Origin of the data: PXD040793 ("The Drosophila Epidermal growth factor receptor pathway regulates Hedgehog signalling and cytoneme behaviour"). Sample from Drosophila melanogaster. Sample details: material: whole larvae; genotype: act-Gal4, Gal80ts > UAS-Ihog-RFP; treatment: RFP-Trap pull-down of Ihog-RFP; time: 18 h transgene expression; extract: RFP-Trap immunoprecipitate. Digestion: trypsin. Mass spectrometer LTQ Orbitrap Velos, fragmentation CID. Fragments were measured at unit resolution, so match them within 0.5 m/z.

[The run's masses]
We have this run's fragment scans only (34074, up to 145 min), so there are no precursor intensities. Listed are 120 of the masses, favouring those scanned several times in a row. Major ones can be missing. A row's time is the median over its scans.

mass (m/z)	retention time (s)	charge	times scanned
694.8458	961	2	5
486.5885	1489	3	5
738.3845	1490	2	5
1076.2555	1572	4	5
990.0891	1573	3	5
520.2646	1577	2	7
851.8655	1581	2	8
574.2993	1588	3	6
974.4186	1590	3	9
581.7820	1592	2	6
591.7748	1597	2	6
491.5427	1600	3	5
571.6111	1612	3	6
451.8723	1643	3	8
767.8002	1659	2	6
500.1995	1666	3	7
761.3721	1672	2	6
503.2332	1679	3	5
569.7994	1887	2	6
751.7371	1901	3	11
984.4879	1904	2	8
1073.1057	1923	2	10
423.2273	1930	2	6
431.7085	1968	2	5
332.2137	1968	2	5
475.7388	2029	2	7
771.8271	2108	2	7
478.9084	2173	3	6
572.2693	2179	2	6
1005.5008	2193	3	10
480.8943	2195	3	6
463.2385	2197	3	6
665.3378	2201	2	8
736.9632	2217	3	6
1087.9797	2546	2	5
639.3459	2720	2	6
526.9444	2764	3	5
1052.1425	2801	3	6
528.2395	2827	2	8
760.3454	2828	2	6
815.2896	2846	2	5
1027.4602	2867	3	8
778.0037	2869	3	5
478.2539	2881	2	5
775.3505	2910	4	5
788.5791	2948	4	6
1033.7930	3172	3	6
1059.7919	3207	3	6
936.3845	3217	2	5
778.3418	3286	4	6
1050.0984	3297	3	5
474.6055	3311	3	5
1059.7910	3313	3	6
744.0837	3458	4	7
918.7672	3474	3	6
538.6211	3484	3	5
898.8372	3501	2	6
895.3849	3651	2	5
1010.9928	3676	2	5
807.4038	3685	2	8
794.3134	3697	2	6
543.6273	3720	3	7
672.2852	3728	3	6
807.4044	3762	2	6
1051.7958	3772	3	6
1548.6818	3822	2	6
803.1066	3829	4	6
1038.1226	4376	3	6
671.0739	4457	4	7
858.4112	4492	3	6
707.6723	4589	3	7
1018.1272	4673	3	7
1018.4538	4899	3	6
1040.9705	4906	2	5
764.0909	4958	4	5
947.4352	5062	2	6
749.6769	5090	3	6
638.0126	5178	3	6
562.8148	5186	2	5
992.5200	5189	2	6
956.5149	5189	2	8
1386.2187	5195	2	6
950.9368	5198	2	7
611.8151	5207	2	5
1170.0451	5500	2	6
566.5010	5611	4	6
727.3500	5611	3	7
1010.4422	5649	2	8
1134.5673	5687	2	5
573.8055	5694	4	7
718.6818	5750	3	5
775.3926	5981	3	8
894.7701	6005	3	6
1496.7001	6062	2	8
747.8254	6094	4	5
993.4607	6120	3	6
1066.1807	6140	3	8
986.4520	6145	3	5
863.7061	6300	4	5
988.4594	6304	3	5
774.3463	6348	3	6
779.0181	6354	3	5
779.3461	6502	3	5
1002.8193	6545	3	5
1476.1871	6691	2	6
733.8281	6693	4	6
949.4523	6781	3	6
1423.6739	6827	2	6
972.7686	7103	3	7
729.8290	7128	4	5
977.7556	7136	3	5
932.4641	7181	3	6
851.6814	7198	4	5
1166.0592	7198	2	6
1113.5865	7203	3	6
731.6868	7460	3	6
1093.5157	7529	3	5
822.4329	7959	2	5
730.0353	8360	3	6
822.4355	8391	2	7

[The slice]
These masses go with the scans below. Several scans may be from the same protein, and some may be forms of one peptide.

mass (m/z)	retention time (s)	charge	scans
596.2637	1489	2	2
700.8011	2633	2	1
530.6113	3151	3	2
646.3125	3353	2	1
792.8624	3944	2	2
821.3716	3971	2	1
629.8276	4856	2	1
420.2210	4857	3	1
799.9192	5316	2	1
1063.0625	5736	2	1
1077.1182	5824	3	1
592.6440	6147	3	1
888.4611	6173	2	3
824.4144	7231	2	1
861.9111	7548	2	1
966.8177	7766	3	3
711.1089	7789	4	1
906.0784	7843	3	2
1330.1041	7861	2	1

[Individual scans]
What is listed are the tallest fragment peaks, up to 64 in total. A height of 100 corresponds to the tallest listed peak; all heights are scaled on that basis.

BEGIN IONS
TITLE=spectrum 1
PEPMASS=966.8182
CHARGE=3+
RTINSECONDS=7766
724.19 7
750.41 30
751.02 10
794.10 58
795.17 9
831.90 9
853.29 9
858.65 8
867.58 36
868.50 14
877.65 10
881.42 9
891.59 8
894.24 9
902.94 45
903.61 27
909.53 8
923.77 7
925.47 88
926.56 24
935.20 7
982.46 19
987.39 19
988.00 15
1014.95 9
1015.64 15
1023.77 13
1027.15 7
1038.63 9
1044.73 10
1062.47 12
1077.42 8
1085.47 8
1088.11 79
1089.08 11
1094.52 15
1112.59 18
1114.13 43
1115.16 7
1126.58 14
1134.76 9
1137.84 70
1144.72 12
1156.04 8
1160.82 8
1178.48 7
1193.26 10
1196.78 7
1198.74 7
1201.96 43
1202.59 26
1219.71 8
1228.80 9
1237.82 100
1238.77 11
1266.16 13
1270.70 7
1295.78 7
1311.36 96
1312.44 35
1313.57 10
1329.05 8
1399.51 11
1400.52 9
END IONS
Possible sequences:
1) NYFAEVEQIAFSPAH(cam)LVPGVEPSPDK - 0.70
2) something else - 0.30
Protein: Catalase (Cat, P17336), if the peptide is right
What each peak is:
- b6+, 724.19
- y14++, 750.41
- y15++, 794.10
- b7+, 853.29
- y16-H2O++, 858.65
- y16++, 867.58
- b15++, 881.42
- y17++, 902.94
- y9+, 925.47
- y9+ M+1, 926.56
- b17++, 987.39
- y19++, 1023.77
- b18-H2O++, 1027.15
- b9-NH3+, 1077.42
- y20++, 1088.11
- b9+, 1094.52
- b20++, 1114.13
- y21++ or y11+, 1137.84
- b21++, 1178.48
- y22++, 1201.96
- y23++, 1237.82
- b23++, 1270.70
- y24++, 1311.36
- b12+, 1399.51
- b12+ M+1, 1400.52

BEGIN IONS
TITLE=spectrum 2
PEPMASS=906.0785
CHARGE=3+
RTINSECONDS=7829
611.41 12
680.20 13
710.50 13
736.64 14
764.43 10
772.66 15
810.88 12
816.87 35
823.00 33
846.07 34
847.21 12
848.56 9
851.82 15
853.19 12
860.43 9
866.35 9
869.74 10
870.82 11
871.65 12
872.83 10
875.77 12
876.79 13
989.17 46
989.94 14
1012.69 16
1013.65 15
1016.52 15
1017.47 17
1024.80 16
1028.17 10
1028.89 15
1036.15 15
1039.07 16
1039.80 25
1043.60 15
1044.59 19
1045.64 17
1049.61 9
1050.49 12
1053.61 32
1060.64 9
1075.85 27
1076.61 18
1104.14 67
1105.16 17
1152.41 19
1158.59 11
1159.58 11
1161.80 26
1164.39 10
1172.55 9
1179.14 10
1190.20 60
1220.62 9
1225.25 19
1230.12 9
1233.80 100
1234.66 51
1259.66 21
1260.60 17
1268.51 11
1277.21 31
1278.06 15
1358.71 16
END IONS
Possible sequences:
1) YSSGDTED(cam)NFGQVTDFWVHVLDK - 0.55
2) YSSGDTE(cam)DNFGQVTDFWVHVLDK - 0.10
3) something else - 0.35
Positional isomers that this scan does not fully resolve.
Protein: Catalase (Cat, P17336), if the peptide is right
What each peak is, assuming the first:
- y5+, 611.41
- y11++ or b12++, 680.20
- y6+, 710.50
- y13++, 772.66
- y21+++, 823.00
- y14++, 846.07
- y16++, 989.17
- y8+, 1043.60
- y17++ or b18++, 1053.61
- y18++, 1104.14
- y9+, 1158.59
- y19++, 1161.80
- y20++, 1190.20
- y21++, 1233.80
- y10+, 1259.66
- y10+ M+1, 1260.60
- y22++, 1277.21
- y11+, 1358.71

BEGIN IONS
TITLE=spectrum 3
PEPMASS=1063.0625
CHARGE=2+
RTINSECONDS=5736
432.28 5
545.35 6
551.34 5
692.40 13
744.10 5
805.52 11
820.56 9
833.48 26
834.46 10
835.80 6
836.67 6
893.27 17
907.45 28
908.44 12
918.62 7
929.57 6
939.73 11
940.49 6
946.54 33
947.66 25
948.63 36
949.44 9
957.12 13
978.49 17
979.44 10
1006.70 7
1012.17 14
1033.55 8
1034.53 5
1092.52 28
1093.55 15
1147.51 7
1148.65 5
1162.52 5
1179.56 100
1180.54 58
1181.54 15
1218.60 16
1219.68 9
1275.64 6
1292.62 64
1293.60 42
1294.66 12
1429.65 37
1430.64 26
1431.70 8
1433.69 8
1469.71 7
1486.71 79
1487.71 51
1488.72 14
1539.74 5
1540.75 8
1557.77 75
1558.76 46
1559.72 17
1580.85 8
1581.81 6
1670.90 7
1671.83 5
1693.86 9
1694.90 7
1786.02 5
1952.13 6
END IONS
Possible sequences:
1) LVQNIAGHLSNASQFLQER - 0.99
Protein: Catalase (Cat, P17336)
What each peak is:
- y3+, 432.28
- y4+, 545.35
- b5-NH3+, 551.34
- y5+, 692.40
- y13++, 744.10
- a8+, 805.52
- y6+, 820.56
- b8+, 833.48
- b8+ M+1, 834.46
- y15++, 835.80
- y16++, 893.27
- y7+, 907.45
- y7+ M+1, 908.44
- a9+, 918.62
- b9-NH3+, 929.57
- b9+, 946.54
- b9+ M+1, 947.66
- y17++, 957.12
- y8+, 978.49
- y8+ M+1, 979.44
- y18++, 1006.70
- b10+, 1033.55
- b10+ M+1, 1034.53
- y9+, 1092.52
- y9+ M+1, 1093.55
- b11+, 1147.51
- b11+ M+1, 1148.65
- y10-NH3+, 1162.52
- y10+, 1179.56
- y10+ M+1, 1180.54
- b12+, 1218.60
- b12+ M+1, 1219.68
- y11-NH3+, 1275.64
- y11+, 1292.62
- y11+ M+1, 1293.60
- y12+, 1429.65
- y12+ M+1, 1430.64
- b14+, 1433.69
- y13-NH3+, 1469.71
- y13+, 1486.71
- y13+ M+1, 1487.71
- y14-H2O+, 1539.74
- y14-NH3+, 1540.75
- y14+, 1557.77
- y14+ M+1, 1558.76
- b15+, 1580.85
- b15+ M+1, 1581.81
- y15+, 1670.90
- y15+ M+1, 1671.83
- b16+, 1693.86
- b16+ M+1, 1694.90

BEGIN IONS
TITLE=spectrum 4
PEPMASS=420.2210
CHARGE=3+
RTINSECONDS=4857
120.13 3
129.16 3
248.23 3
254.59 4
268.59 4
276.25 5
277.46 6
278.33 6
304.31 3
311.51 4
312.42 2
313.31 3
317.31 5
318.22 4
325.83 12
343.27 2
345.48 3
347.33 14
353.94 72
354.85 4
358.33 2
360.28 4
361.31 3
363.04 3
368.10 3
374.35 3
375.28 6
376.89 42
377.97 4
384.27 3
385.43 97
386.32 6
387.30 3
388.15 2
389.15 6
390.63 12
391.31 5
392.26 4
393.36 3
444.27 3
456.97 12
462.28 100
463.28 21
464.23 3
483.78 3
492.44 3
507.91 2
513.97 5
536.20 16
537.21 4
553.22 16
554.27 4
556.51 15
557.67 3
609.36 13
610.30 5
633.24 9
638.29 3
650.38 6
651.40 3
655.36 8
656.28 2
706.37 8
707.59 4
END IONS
Possible sequences:
1) FKYNPFDVTK - 0.99
Protein: Catalase (Cat, P17336)
What each peak is:
- y1-H2O+, 129.16
- b2+, 276.25
- b5++, 325.83
- y3+, 347.33
- y6++, 353.94
- b6-H2O++ or b6-NH3++, 390.63
- y4-H2O+, 444.27
- b7++, 456.97
- y4+, 462.28
- y4+ M+1, 463.28
- b4-NH3+, 536.20
- b4-NH3+ M+1, 537.21
- b4+, 553.22
- b4+ M+1, 554.27
- y9++, 556.51
- y5+, 609.36
- y5+ M+1, 610.30
- b5+, 650.38
- b5+ M+1, 651.40
- y6+, 706.37

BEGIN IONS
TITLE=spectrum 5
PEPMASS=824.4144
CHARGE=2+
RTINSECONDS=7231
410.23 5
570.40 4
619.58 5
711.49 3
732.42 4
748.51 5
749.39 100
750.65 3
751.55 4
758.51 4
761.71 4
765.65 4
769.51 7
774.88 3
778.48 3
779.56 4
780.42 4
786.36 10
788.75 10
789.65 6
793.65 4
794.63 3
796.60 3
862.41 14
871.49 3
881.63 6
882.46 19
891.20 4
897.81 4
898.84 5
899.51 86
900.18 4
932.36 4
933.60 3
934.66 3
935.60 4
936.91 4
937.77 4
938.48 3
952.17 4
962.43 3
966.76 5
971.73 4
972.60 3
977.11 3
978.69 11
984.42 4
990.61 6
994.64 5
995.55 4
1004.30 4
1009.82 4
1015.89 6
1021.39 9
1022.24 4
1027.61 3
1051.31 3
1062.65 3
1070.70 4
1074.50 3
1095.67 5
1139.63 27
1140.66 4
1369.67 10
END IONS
Possible sequences:
1) LGPNYLQIPVNC(cam)PY - 0.90
Protein: Catalase (Cat, P17336)
What each peak is:
- y6+, 749.39
- b7+, 786.36
- y7+, 862.41
- a8+, 871.49
- b8-NH3+, 882.46
- b8+, 899.51
- b9-H2O+, 978.69
- y8+, 990.61
- b10+, 1095.67
- b12+, 1369.67

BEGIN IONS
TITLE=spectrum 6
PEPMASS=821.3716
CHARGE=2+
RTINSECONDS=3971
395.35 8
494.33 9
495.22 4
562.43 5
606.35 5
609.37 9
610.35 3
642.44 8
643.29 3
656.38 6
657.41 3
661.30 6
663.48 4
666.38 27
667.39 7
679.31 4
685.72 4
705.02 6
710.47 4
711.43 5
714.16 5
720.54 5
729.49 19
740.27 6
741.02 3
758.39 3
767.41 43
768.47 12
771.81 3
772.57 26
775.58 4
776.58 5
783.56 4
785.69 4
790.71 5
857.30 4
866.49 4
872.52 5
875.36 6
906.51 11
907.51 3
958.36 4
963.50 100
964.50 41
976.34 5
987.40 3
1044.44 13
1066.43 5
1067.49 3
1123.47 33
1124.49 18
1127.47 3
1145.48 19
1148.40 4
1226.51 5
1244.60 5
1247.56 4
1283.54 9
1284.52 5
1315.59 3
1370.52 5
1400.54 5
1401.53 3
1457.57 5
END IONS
Possible sequences: not identified

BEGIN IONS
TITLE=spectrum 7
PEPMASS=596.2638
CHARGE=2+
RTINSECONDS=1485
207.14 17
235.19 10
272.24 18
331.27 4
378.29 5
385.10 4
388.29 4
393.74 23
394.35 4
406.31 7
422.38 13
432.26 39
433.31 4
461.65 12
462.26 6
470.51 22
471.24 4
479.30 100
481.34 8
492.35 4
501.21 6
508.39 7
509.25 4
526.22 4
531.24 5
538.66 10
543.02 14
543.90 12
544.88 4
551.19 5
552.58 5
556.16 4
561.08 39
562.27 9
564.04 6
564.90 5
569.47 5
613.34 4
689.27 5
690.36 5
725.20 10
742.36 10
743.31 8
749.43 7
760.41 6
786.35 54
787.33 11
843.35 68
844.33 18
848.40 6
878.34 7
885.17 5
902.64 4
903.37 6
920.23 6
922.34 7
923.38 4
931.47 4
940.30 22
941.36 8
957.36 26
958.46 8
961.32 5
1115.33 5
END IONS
Possible sequences:
1) SFNGPQEC(cam)PR - 0.99
Protein: Catalase (Cat, P17336)
What each peak is:
- a2+, 207.14
- b2+, 235.19
- y2+, 272.24
- b3-H2O+, 331.27
- a4+, 378.29
- b4-H2O+, 388.29
- y6++, 393.74
- b4+, 406.31
- y7++, 422.38
- y3+, 432.26
- y3+ M+1, 433.31
- y8++, 479.30
- y4+, 561.08
- y4+ M+1, 562.27
- b6-H2O+, 613.34
- y5+, 689.27
- b7-H2O+, 742.36
- b7+, 760.41
- y6+, 786.35
- y6+ M+1, 787.33
- y7+, 843.35
- y7+ M+1, 844.33
- b8-NH3+, 903.37
- b8+, 920.23
- y8-NH3+, 940.30
- y8-NH3+ M+1, 941.36
- y8+, 957.36
- y8+ M+1, 958.46

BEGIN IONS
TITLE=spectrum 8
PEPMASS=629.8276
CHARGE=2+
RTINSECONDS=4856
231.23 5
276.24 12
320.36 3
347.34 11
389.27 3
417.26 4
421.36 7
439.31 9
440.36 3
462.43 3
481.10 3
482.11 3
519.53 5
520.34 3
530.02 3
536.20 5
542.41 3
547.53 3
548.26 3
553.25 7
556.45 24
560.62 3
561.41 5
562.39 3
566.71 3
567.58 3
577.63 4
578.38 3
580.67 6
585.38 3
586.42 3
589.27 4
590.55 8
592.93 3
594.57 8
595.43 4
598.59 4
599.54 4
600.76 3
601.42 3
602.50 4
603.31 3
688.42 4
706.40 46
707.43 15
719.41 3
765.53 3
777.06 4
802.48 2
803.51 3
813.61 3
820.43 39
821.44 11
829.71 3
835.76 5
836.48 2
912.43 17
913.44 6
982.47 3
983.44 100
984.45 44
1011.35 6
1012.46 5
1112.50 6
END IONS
The same neutral mass as scan 4, at another charge and at about the same time. Shared peaks include scan 4's b2+, b4+, y3+, y6+ and y9++.
Possible sequences:
1) FKYNPFDVTK - 0.99
Protein: Catalase (Cat, P17336)
What each peak is:
- y2-NH3+, 231.23
- b2+, 276.24
- y3+, 347.34
- b3+, 439.31
- b3+ M+1, 440.36
- b4-NH3+, 536.20
- b4+, 553.25
- y9++, 556.45
- y6-H2O+, 688.42
- y6+, 706.40
- y6+ M+1, 707.43
- y7-H2O+, 802.48
- y7+, 820.43
- y7+ M+1, 821.44
- b7+, 912.43
- b7+ M+1, 913.44
- y8+, 983.44
- y8+ M+1, 984.45
- b9+, 1112.50

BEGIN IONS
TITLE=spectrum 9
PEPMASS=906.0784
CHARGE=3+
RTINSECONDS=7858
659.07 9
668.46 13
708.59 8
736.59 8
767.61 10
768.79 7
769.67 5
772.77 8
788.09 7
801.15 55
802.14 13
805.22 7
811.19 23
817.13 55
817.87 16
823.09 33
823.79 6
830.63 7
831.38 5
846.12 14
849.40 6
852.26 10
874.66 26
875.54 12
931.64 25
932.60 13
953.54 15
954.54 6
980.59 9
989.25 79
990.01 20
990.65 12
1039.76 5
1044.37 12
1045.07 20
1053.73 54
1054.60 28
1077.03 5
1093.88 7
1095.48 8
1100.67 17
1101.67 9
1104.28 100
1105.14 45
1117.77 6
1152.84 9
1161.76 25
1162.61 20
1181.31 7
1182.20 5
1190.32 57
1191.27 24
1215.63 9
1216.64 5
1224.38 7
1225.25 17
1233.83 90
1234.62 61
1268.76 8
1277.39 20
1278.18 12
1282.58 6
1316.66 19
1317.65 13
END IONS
Possible sequences:
1) YSSGDTEDNFGQVTDFWVHVLD(cam)K - 0.35
2) YSSGDTEDNFGQVTDFWVH(cam)VLDK - 0.35
3) something else - 0.30
Positional isomers that this scan does not fully resolve.
Protein: Catalase (Cat, P17336), if the peptide is right
What each peak is, assuming the first:
- y10++, 659.07
- y5+, 668.46
- y11++, 708.59
- y18+++, 736.59
- y6+, 767.61
- y13++, 801.15
- y21+++, 823.09
- y14++, 874.66
- y15++, 931.64
- y7+, 953.54
- y7+ M+1, 954.54
- y16++, 989.25
- y17++, 1053.73
- y8+, 1100.67
- y8+ M+1, 1101.67
- y18++, 1104.28
- y19++, 1161.76
- y20++, 1190.32
- y9+, 1215.63
- y9+ M+1, 1216.64
- y21++, 1233.83
- y22++, 1277.39
- y10+, 1316.66
- y10+ M+1, 1317.65

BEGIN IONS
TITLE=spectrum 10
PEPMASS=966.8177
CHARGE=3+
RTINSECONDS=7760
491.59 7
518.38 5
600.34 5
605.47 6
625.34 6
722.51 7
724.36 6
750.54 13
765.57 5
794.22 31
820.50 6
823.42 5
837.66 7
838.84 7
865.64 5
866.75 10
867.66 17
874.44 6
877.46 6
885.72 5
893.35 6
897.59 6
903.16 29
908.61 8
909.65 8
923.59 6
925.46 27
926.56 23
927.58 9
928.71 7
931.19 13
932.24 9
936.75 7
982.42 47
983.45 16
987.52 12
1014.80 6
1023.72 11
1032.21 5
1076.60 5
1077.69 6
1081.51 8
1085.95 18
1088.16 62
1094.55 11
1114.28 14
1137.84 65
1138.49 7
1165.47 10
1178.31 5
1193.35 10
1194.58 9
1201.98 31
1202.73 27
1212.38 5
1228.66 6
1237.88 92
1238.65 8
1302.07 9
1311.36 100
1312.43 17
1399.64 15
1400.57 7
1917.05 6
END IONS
Possible sequences:
1) NYFAEVEQIAFSPAHLVPGVEPSPD(cam)K - 0.55
2) NYFAEVEQIAFSPAHLVPGVE(cam)PSPDK - 0.15
3) something else - 0.30
Positional isomers that this scan does not fully resolve.
Protein: Catalase (Cat, P17336), if the peptide is right
What each peak is, assuming the first:
- y5+, 600.34
- b5+, 625.34
- b6+, 724.36
- y14++, 750.54
- y15++, 794.22
- y16++, 867.66
- y24+++, 874.44
- y17++, 903.16
- b16++, 909.65
- y9+, 982.42
- y9+ M+1, 983.45
- y19++, 1023.72
- y10+, 1081.51
- b20++, 1085.95
- y20++, 1088.16
- b9+, 1094.55
- y21++, 1137.84
- b10+, 1165.47
- y11+, 1194.58
- y22++, 1201.98
- y23-H2O++, 1228.66
- y23++, 1237.88
- y24-H2O++, 1302.07
- y24++, 1311.36
- b12+, 1399.64
- b12+ M+1, 1400.57
- b17+, 1917.05

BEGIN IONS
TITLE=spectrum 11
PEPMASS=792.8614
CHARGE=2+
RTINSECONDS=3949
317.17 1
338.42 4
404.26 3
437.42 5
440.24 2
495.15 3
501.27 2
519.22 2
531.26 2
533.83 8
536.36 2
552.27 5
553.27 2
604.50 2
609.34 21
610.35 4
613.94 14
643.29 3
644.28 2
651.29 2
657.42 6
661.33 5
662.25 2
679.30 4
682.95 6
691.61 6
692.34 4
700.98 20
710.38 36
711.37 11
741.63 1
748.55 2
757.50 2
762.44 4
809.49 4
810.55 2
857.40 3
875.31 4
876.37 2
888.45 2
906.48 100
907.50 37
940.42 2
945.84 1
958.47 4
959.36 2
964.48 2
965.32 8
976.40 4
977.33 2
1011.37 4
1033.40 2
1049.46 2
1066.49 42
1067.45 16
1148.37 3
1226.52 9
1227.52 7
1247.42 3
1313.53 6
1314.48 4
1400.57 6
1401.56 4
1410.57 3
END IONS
Possible sequences:
1) ALSSC(cam)C(cam)PVTGDVYR - 0.99
Protein: Catalase (Cat, P17336)
What each peak is:
- b5-H2O+, 501.27
- b5+, 519.22
- y9++, 533.83
- y4+, 552.27
- y5+, 609.34
- y5+ M+1, 610.35
- y10++, 613.94
- y11++, 657.42
- b6-H2O+, 661.33
- b6-H2O+ M+1, 662.25
- b6+, 679.30
- y6-H2O+, 692.34
- y12++, 700.98
- y6+, 710.38
- y6+ M+1, 711.37
- y7+, 809.49
- y7+ M+1, 810.55
- b8-H2O+, 857.40
- b8+, 875.31
- b8+ M+1, 876.37
- y8-H2O+, 888.45
- y8+, 906.48
- y8+ M+1, 907.50
- b9-H2O+, 958.47
- b9+, 976.40
- b9+ M+1, 977.33
- b10+, 1033.40
- y9+, 1066.49
- y9+ M+1, 1067.45
- b11+, 1148.37
- y10+, 1226.52
- y10+ M+1, 1227.52
- b12+, 1247.42
- y11+, 1313.53
- y11+ M+1, 1314.48
- y12+, 1400.57
- y12+ M+1, 1401.56
- b13+, 1410.57

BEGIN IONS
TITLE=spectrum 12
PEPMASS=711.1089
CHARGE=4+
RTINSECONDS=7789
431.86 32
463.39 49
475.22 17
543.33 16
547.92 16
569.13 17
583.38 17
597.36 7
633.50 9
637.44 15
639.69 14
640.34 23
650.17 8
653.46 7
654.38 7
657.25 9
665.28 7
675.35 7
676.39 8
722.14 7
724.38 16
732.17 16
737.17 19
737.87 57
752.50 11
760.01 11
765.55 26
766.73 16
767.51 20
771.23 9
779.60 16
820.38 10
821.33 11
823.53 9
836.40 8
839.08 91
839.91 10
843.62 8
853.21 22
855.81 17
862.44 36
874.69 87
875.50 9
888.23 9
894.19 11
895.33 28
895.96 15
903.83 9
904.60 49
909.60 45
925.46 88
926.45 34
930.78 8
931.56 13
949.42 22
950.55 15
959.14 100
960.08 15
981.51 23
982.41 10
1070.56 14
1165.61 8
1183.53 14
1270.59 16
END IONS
Possible sequences:
1) NYFAEVEQIAFSPAHLVPGVEPSPDK - 0.99
Protein: Catalase (Cat, P17336)
What each peak is:
- y9++, 463.39
- y5+, 543.33
- y17+++ or b10++, 583.38
- a5+, 597.36
- y6-H2O+, 654.38
- y14++, 722.14
- b6+, 724.38
- y15++, 765.55
- y7+, 771.23
- b7-NH3+, 836.40
- y16++, 839.08
- b15++ or b7+, 853.21
- y17++, 874.69
- b16++, 909.60
- y9+, 925.46
- y9+ M+1, 926.45
- b17++, 959.14
- b8+, 981.51
- b8+ M+1, 982.41
- b10+, 1165.61

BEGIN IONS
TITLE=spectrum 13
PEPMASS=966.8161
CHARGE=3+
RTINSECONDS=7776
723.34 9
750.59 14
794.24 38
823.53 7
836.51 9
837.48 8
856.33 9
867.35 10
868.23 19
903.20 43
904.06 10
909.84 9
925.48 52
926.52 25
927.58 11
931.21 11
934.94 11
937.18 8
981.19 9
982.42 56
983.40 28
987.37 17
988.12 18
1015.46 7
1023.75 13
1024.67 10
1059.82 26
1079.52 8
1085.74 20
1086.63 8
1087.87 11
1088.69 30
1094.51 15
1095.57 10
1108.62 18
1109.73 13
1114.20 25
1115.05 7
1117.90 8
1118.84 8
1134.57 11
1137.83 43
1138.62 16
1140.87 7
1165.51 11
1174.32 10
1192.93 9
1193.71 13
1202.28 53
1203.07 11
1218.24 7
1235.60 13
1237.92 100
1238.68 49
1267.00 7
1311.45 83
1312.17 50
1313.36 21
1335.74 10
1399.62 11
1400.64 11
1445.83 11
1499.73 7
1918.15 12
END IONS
Relative to scan 12, this peptide measures about 57.02 Da heavier. Recurring here: scan 12's b10+ and y9+. Shifted by that mass, divided by the ion's charge: that scan's b17++ to 987.37, y14++ to 750.59, y15++ to 794.24, y16++ to 867.35, y17++ to 903.20.
Possible sequences:
1) NYFAEVEQIAFSPAH(cam)LVPGVEPSPDK - 0.60
2) something else - 0.40
Protein: Catalase (Cat, P17336), if the peptide is right
What each peak is:
- y14++, 750.59
- y15++, 794.24
- y16++, 867.35
- y17++, 903.20
- y9+, 925.48
- y9+ M+1, 926.52
- b17++, 987.37
- y19++, 1023.75
- y20++, 1087.87
- b9+, 1094.51
- b9+ M+1, 1095.57
- b20++, 1114.20
- y21++ or y11+, 1137.83
- b10+, 1165.51
- y22++, 1202.28
- b22-H2O++, 1218.24
- y23++, 1237.92
- y24++, 1311.45
- b12+, 1399.62
- b12+ M+1, 1400.64
- y14+, 1499.73
- y18+, 1918.15

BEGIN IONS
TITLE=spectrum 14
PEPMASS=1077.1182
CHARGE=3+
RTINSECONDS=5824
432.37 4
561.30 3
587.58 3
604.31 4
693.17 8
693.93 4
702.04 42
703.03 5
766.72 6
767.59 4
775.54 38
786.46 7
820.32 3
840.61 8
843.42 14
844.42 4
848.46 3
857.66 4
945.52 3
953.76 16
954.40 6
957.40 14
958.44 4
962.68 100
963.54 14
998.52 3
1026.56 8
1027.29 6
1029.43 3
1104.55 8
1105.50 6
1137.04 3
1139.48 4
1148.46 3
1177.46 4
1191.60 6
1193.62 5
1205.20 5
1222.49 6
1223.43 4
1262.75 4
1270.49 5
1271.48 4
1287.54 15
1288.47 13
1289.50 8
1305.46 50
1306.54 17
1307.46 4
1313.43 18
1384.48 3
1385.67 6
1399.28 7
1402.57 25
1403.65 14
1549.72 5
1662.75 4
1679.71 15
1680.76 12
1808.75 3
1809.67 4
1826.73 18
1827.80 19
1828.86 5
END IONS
Against scan 7, this peptide measures about 2037.82 Da heavier. Shared peaks include scan 7's y4+, y6+, y7+ and y8+.
Possible sequences:
1) DGAM(ox)NVTDNQDGAPNYFPN(deam)SFNGPQEC(cam)PR - 0.75
2) DGAM(ox)NVTDNQ(deam)DGAPNYFPNSFNGPQEC(cam)PR - 0.10
3) DGAM(ox)NVTDNQDGAPNYFPNSFN(deam)GPQEC(cam)PR - 0.05
4) something else - 0.10
Positional isomers that this scan does not fully resolve.
Protein: Catalase (Cat, P17336)
What each peak is, assuming the first:
- y4+, 561.30
- b6+, 604.31
- b14++, 702.04
- y6+, 786.46
- b8+, 820.32
- b16++, 840.61
- y7+, 843.42
- y7+ M+1, 844.42
- y14-H2O++, 848.46
- y14++, 857.66
- y8+, 957.40
- y8+ M+1, 958.44
- b18++, 962.68
- y17++, 998.52
- y9+, 1104.55
- y9+ M+1, 1105.50
- b21++, 1137.04
- y20-H2O++, 1139.48
- y20++, 1148.46
- b11+, 1177.46
- y10+, 1191.60
- b23++, 1222.49
- b13-H2O+, 1287.54
- b13+, 1305.46
- y11+, 1306.54
- y11+ M+1, 1307.46
- y23++, 1313.43
- b14+, 1402.57
- y12+, 1403.65
- b16+, 1679.71
- b16+ M+1, 1680.76
- b17-H2O+, 1808.75
- b17+, 1826.73

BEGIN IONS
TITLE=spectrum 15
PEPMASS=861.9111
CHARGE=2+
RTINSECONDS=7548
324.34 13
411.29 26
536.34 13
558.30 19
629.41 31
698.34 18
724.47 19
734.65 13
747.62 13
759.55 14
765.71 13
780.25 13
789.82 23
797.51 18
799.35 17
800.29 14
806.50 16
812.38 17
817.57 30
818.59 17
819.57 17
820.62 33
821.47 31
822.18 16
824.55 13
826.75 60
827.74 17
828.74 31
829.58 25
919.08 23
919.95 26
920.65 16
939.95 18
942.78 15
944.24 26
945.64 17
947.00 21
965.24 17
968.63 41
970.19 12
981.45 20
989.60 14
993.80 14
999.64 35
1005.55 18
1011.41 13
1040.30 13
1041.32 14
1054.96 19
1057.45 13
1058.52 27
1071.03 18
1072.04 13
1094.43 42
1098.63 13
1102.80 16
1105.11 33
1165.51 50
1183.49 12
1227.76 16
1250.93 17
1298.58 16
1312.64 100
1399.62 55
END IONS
Relative to scan 12, the neutral mass is about 1118.60 Da lighter. Recurring here: scan 12's b6+, b8+ and b10+.
Possible sequences:
1) NYFAEVEQIAFSPAH - 0.99
Protein: Catalase (Cat, P17336)
What each peak is:
- y3+, 324.34
- y4+, 411.29
- y5+, 558.30
- y6+, 629.41
- b6+, 724.47
- b8+, 981.45
- y9+, 999.64
- b9+, 1094.43
- y10+, 1098.63
- b10+, 1165.51
- y11+, 1227.76
- y12+, 1298.58
- b11+, 1312.64
- b12+, 1399.62

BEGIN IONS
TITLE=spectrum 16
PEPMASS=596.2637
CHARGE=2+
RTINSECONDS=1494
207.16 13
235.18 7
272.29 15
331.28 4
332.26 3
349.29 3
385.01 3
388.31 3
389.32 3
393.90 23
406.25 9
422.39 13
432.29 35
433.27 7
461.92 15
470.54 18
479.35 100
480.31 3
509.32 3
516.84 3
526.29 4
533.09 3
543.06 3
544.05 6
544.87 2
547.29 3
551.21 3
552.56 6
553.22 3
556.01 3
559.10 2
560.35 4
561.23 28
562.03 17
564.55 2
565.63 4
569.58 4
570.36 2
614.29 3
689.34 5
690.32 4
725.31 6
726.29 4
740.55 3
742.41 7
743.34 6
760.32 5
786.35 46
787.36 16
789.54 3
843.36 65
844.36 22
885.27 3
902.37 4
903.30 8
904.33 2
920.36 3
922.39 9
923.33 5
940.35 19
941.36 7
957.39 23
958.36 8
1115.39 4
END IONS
The same precursor as scan 7 and at about the same time. Shared peaks include scan 7's y4+, y5+, y6+, y6++, y7+, y7++, y8+ and y8++.
Possible sequences:
1) SFNGPQEC(cam)PR - 0.99
Protein: Catalase (Cat, P17336)
What each peak is:
- a2+, 207.16
- b2+, 235.18
- y2+, 272.29
- b3-H2O+, 331.28
- b3+, 349.29
- b4-H2O+, 388.31
- y6++, 393.90
- b4+, 406.25
- y7++, 422.39
- y3+, 432.29
- y3+ M+1, 433.27
- y8++, 479.35
- y4+, 561.23
- b6-NH3+, 614.29
- y5+, 689.34
- b7-H2O+, 742.41
- b7+, 760.32
- y6+, 786.35
- y6+ M+1, 787.36
- y7+, 843.36
- y7+ M+1, 844.36
- b8-H2O+, 902.37
- b8-NH3+, 903.30
- b8-NH3+ M+1, 904.33
- b8+, 920.36
- y8-NH3+, 940.35
- y8-NH3+ M+1, 941.36
- y8+, 957.39
- y8+ M+1, 958.36

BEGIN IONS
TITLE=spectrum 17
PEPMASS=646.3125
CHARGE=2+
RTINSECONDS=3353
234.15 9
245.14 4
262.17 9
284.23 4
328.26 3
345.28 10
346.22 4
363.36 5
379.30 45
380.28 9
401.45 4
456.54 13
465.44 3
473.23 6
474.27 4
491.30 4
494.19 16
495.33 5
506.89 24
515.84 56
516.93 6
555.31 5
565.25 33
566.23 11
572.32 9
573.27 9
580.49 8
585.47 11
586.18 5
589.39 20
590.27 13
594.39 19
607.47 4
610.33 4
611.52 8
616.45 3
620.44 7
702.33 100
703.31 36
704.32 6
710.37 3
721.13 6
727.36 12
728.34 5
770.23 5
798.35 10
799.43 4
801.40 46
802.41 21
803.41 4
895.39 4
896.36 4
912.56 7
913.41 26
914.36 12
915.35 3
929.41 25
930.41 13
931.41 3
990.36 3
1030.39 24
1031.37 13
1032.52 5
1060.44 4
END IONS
Possible sequences:
1) NFTQVHADFGR - 0.99
Protein: Catalase (Cat, P17336)
What each peak is:
- a2+, 234.15
- b2-NH3+, 245.14
- b2+, 262.17
- b3-H2O+, 345.28
- y3+, 379.30
- y3+ M+1, 380.28
- b4-H2O+, 473.23
- b4+, 491.30
- y4+, 494.19
- y4+ M+1, 495.33
- y9-H2O++, 506.89
- y9++, 515.84
- y5+, 565.25
- y5+ M+1, 566.23
- b5-H2O+, 572.32
- b5-NH3+, 573.27
- y10++, 589.39
- y6+, 702.33
- y6+ M+1, 703.31
- b6-NH3+, 710.37
- b6+, 727.36
- b6+ M+1, 728.34
- b7+, 798.35
- b7+ M+1, 799.43
- y7+, 801.40
- y7+ M+1, 802.41
- b8-H2O+, 895.39
- b8-NH3+, 896.36
- b8+, 913.41
- b8+ M+1, 914.36
- y8+, 929.41
- y8+ M+1, 930.41
- y9+, 1030.39
- y9+ M+1, 1031.37
- b9+, 1060.44

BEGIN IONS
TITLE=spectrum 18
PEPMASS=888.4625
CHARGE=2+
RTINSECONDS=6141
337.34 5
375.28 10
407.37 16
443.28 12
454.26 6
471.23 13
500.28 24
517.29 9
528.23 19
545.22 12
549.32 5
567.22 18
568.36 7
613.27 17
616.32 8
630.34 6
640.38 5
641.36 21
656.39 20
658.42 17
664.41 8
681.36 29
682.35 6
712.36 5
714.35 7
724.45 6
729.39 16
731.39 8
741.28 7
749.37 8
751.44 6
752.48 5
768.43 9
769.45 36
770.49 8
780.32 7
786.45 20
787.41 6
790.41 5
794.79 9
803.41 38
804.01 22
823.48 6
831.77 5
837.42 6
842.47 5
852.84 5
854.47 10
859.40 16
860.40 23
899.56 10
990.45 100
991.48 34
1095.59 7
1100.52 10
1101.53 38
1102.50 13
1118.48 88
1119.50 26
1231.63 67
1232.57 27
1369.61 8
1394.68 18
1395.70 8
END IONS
Compared with scan 5, this peptide measures about 128.10 Da heavier. Recurring here: that scan's b7+, b8+, b10+ and b12+. Shifted by that mass: scan 5's y7+ to 990.45 (y8+ here), y8+ to 1118.48 (y9+ here).
Possible sequences:
1) LGPNYLQIPVNC(cam)PYK - 0.99
Protein: Catalase (Cat, P17336)
What each peak is:
- y3+, 407.37
- a5+, 517.29
- b5-NH3+, 528.23
- b5+, 545.22
- y4-H2O+, 549.32
- y4+, 567.22
- y4+ M+1, 568.36
- y10++, 616.32
- a6+, 630.34
- b6-H2O+, 640.38
- b6-NH3+, 641.36
- b6+, 658.42
- y5+, 681.36
- y5+ M+1, 682.35
- b7-H2O+, 768.43
- b7-NH3+, 769.45
- b7-NH3+ M+1, 770.49
- y6+, 780.32
- b7+, 786.45
- b7+ M+1, 787.41
- y13++, 803.41
- y7-NH3+, 860.40
- b8+, 899.56
- y8+, 990.45
- y8+ M+1, 991.48
- b10+, 1095.59
- y9-NH3+, 1101.53
- y9-NH3+ M+1, 1102.50
- y9+, 1118.48
- y9+ M+1, 1119.50
- y10+, 1231.63
- y10+ M+1, 1232.57
- b12+, 1369.61
- y11+, 1394.68
- y11+ M+1, 1395.70

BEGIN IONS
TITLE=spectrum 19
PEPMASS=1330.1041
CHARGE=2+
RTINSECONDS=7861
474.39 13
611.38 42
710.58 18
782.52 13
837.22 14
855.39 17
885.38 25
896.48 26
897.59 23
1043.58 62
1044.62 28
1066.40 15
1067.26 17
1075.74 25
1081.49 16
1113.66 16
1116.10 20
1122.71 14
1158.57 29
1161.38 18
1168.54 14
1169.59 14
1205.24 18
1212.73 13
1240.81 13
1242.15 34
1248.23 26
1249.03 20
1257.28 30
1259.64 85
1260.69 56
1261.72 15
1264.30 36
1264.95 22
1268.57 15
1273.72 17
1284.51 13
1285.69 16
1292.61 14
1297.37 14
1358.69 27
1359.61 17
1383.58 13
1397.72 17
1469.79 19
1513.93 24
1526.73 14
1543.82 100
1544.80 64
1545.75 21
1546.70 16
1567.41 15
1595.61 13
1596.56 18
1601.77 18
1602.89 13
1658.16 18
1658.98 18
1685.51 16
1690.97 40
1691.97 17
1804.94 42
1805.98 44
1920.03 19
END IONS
Possible sequences:
1) YSSGDTEDNFGQVTDFWVHVLDK - 0.99
Protein: Catalase (Cat, P17336)
What each peak is:
- y4+, 474.39
- y5+, 611.38
- b8+, 855.39
- y7+, 896.48
- y8+, 1043.58
- y8+ M+1, 1044.62
- y18++, 1075.74
- y9+, 1158.57
- y21++, 1205.24
- b22++, 1257.28
- y10+, 1259.64
- y10+ M+1, 1260.69
- b12-NH3+, 1284.51
- y11+, 1358.69
- y11+ M+1, 1359.61
- b13-NH3+, 1383.58
- y12-NH3+, 1469.79
- y13-NH3+, 1526.73
- y13+, 1543.82
- y13+ M+1, 1544.80
- y14+, 1690.97
- y14+ M+1, 1691.97
- y15+, 1804.94
- y15+ M+1, 1805.98
- y16+, 1920.03

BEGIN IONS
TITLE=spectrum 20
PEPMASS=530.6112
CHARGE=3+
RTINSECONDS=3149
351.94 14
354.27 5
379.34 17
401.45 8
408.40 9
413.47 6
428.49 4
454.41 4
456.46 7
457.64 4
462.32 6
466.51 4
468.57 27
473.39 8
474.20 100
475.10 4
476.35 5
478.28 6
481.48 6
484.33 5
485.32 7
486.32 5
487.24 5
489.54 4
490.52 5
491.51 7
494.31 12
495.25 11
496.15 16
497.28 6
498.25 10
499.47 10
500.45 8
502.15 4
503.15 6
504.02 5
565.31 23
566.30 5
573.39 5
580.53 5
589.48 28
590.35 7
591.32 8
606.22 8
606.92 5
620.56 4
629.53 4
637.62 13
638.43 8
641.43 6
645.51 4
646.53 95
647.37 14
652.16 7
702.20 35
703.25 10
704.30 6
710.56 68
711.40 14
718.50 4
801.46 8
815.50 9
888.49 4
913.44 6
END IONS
Relative to scan 17, the neutral mass is about 298.20 Da heavier. Shared peaks include scan 17's y3+, y4+, y5+, y6+, y7+ and y10++.
Possible sequences:
1) AVKNFTQVHADFGR - 0.99
Protein: Catalase (Cat, P17336)
What each peak is:
- y6++, 351.94
- y3+, 379.34
- y7++, 401.45
- y12+++, 474.20
- y4+, 494.31
- y5+, 565.31
- y5+ M+1, 566.30
- y10++, 589.48
- y11++, 646.53
- y6+, 702.20
- y6+ M+1, 703.25
- y12++, 710.56
- y7+, 801.46
- b8+, 888.49

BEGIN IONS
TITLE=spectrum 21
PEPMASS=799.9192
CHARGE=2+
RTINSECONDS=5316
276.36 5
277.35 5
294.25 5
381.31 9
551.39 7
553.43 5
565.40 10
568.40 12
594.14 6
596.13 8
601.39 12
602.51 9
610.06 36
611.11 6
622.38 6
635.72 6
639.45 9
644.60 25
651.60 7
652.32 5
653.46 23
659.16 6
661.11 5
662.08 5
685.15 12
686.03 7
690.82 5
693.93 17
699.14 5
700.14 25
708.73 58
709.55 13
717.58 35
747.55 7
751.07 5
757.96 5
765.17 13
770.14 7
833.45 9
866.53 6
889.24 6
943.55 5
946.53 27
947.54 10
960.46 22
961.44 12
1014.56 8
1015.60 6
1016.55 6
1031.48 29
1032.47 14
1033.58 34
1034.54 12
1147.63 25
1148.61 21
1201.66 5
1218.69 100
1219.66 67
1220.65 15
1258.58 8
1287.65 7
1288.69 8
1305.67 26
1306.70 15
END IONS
Relative to scan 3, the neutral mass is about 526.29 Da lighter. Shared peaks include scan 3's b8+, b9+, b10+, b11+ and b12+. Shifted by that mass, divided by the ion's charge: that scan's y6+ to 294.25 (y2+ here), y7+ to 381.31 (y3+ here), y13+ to 960.46 (y9+ here), y14+ to 1031.48 (y10+ here), y17++ to 693.93 (y13++ here).
Possible sequences:
1) LVQNIAGHLSNASQF - 0.99
Protein: Catalase (Cat, P17336)
What each peak is:
- y2+, 294.25
- y3+, 381.31
- b5-NH3+, 551.39
- b5+, 568.40
- b12++, 610.06
- b6-NH3+, 622.38
- b6+, 639.45
- b13++ or y6+, 653.46
- y13++, 693.93
- b14++, 717.58
- b8+, 833.45
- b9+, 946.53
- b9+ M+1, 947.54
- y9+, 960.46
- y9+ M+1, 961.44
- y10-NH3+, 1014.56
- y10+, 1031.48
- y10+ M+1, 1032.47
- b10+, 1033.58
- b10+ M+1, 1034.54
- b11+, 1147.63
- b11+ M+1, 1148.61
- b12-NH3+, 1201.66
- b12+, 1218.69
- b12+ M+1, 1219.66
- y12+, 1258.58
- b13-H2O+, 1287.65
- b13-NH3+, 1288.69
- b13+, 1305.67
- b13+ M+1, 1306.70

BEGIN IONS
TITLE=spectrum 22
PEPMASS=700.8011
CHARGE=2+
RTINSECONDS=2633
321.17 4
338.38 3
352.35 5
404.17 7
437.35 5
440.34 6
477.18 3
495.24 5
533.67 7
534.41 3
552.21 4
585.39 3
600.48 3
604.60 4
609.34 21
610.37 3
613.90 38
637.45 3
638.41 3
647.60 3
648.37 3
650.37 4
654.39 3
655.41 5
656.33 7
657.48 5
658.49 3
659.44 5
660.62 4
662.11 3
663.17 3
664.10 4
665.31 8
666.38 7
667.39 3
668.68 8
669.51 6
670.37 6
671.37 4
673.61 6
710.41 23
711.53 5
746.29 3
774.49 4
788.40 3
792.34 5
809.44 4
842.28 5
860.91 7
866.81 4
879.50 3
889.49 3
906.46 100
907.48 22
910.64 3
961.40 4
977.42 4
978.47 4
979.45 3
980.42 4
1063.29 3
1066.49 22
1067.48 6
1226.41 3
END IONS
Relative to scan 11, this peptide measures about 184.12 Da lighter. Shared peaks include scan 11's y5+, y6+, y7+, y8+, y9+ and y10++. Shifted by that mass: scan 11's b6+ to 495.24 (b4+ here), b9+ to 792.34 (b7+ here).
Possible sequences:
1) SSC(cam)C(cam)PVTGDVYR - 0.99
Protein: Catalase (Cat, P17336)
What each peak is:
- y2-NH3+, 321.17
- y3+, 437.35
- b4-H2O+, 477.18
- b4+, 495.24
- y5+, 609.34
- y5+ M+1, 610.37
- y10++, 613.90
- y6+, 710.41
- y6+ M+1, 711.53
- b7+, 792.34
- y7+, 809.44
- y8-NH3+, 889.49
- y8+, 906.46
- y8+ M+1, 907.48
- y9+, 1066.49
- y9+ M+1, 1067.48

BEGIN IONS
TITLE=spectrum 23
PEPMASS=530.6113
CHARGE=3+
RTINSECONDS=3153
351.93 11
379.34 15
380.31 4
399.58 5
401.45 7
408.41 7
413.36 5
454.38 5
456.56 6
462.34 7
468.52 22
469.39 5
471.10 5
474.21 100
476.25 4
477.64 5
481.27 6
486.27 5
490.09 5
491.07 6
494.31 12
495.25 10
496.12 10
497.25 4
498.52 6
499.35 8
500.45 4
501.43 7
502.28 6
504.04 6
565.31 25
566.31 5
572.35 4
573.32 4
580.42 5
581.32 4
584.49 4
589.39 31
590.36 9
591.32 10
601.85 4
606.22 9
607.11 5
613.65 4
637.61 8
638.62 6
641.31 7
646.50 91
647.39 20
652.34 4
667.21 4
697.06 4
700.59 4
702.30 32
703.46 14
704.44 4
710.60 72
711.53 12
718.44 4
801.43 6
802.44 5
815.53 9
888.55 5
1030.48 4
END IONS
Same precursor as scan 20 and at about the same time. The peaks in common include scan 20's y5+, y6+, y6++, y7+, y10++, y11++, y12++ and y12+++.
Possible sequences:
1) AVKNFTQVHADFGR - 0.99
Protein: Catalase (Cat, P17336)
What each peak is:
- y6++, 351.93
- y3+, 379.34
- y3+ M+1, 380.31
- b4+, 413.36
- y12+++, 474.21
- y4-H2O+, 476.25
- y4+, 494.31
- y5+, 565.31
- y5+ M+1, 566.31
- y10++, 589.39
- b11++, 606.22
- y11-H2O++, 637.61
- y11++, 646.50
- y6+, 702.30
- y6+ M+1, 703.46
- y12++, 710.60
- y7+, 801.43
- b8+, 888.55
- y9+, 1030.48

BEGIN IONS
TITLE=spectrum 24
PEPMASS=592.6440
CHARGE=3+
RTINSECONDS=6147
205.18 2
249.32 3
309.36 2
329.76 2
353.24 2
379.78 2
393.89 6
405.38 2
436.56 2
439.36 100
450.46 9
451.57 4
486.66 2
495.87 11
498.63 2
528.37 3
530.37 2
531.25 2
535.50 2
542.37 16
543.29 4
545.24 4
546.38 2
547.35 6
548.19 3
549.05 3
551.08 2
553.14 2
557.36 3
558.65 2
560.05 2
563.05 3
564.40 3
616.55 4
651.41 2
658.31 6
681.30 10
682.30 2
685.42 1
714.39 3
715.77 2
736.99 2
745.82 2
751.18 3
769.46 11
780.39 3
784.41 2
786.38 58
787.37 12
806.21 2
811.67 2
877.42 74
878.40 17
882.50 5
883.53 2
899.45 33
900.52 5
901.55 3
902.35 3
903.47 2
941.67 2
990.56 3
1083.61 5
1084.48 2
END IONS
The same neutral mass as scan 18, at another charge and at about the same time. Shared peaks include that scan's b5+, b6+, b7+, b8+, y5+, y6+, y8+ and y10++.
Possible sequences:
1) LGPNYLQIPVNC(cam)PYK - 0.90
Protein: Catalase (Cat, P17336)
What each peak is:
- b7++, 393.89
- y7++, 439.36
- b8++, 450.46
- y8++, 495.87
- b5+, 545.24
- b5+ M+1, 546.38
- y10++, 616.55
- b6+, 658.31
- y5+, 681.30
- y5+ M+1, 682.30
- b7-NH3+, 769.46
- y6+, 780.39
- b7+, 786.38
- b7+ M+1, 787.37
- y7+, 877.42
- y7+ M+1, 878.40
- b8-NH3+, 882.50
- b8-NH3+ M+1, 883.53
- b8+, 899.45
- b8+ M+1, 900.52
- y8+, 990.56

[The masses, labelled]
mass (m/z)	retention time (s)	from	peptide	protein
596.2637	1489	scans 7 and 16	SFNGPQEC(cam)PR	Cat
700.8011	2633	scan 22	SSC(cam)C(cam)PVTGDVYR	Cat
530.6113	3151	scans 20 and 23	AVKNFTQVHADFGR	Cat
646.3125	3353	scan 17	NFTQVHADFGR	Cat
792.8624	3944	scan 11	ALSSC(cam)C(cam)PVTGDVYR	Cat
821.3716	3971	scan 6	no label	-
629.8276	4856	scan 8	FKYNPFDVTK	Cat
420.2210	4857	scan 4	FKYNPFDVTK	Cat
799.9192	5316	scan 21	LVQNIAGHLSNASQF	Cat
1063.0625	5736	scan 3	LVQNIAGHLSNASQFLQER	Cat
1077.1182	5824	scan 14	DGAM(ox)NVTDNQDGAPNYFPN(deam)SFNGPQEC(cam)PR (site uncertain)	Cat
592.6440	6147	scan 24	LGPNYLQIPVNC(cam)PYK	Cat
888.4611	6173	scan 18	LGPNYLQIPVNC(cam)PYK	Cat
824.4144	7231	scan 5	LGPNYLQIPVNC(cam)PY	Cat
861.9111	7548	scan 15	NYFAEVEQIAFSPAH	Cat
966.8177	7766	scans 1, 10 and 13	NYFAEVEQIAFSPAH(cam)LVPGVEPSPDK (uncertain)	Cat, if the peptide is right
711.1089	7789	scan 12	NYFAEVEQIAFSPAHLVPGVEPSPDK	Cat
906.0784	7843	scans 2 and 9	YSSGDTED(cam)NFGQVTDFWVHVLDK (uncertain)	Cat, if the peptide is right
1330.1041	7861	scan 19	YSSGDTEDNFGQVTDFWVHVLDK	Cat

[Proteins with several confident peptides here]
- Scans 3, 4, 5, 7, 8, 11, 12, 14, 15, 16, 17, 18, 19, 20, 21, 22, 23 and 24: 14 peptides of Catalase (Cat, P17336). These scans cover residues 290-299, 322-347, 364-378, 387-415, 418-454 and 460-492 of its 506 residues. Scans 1, 2, 9, 10 and 13 may belong here too.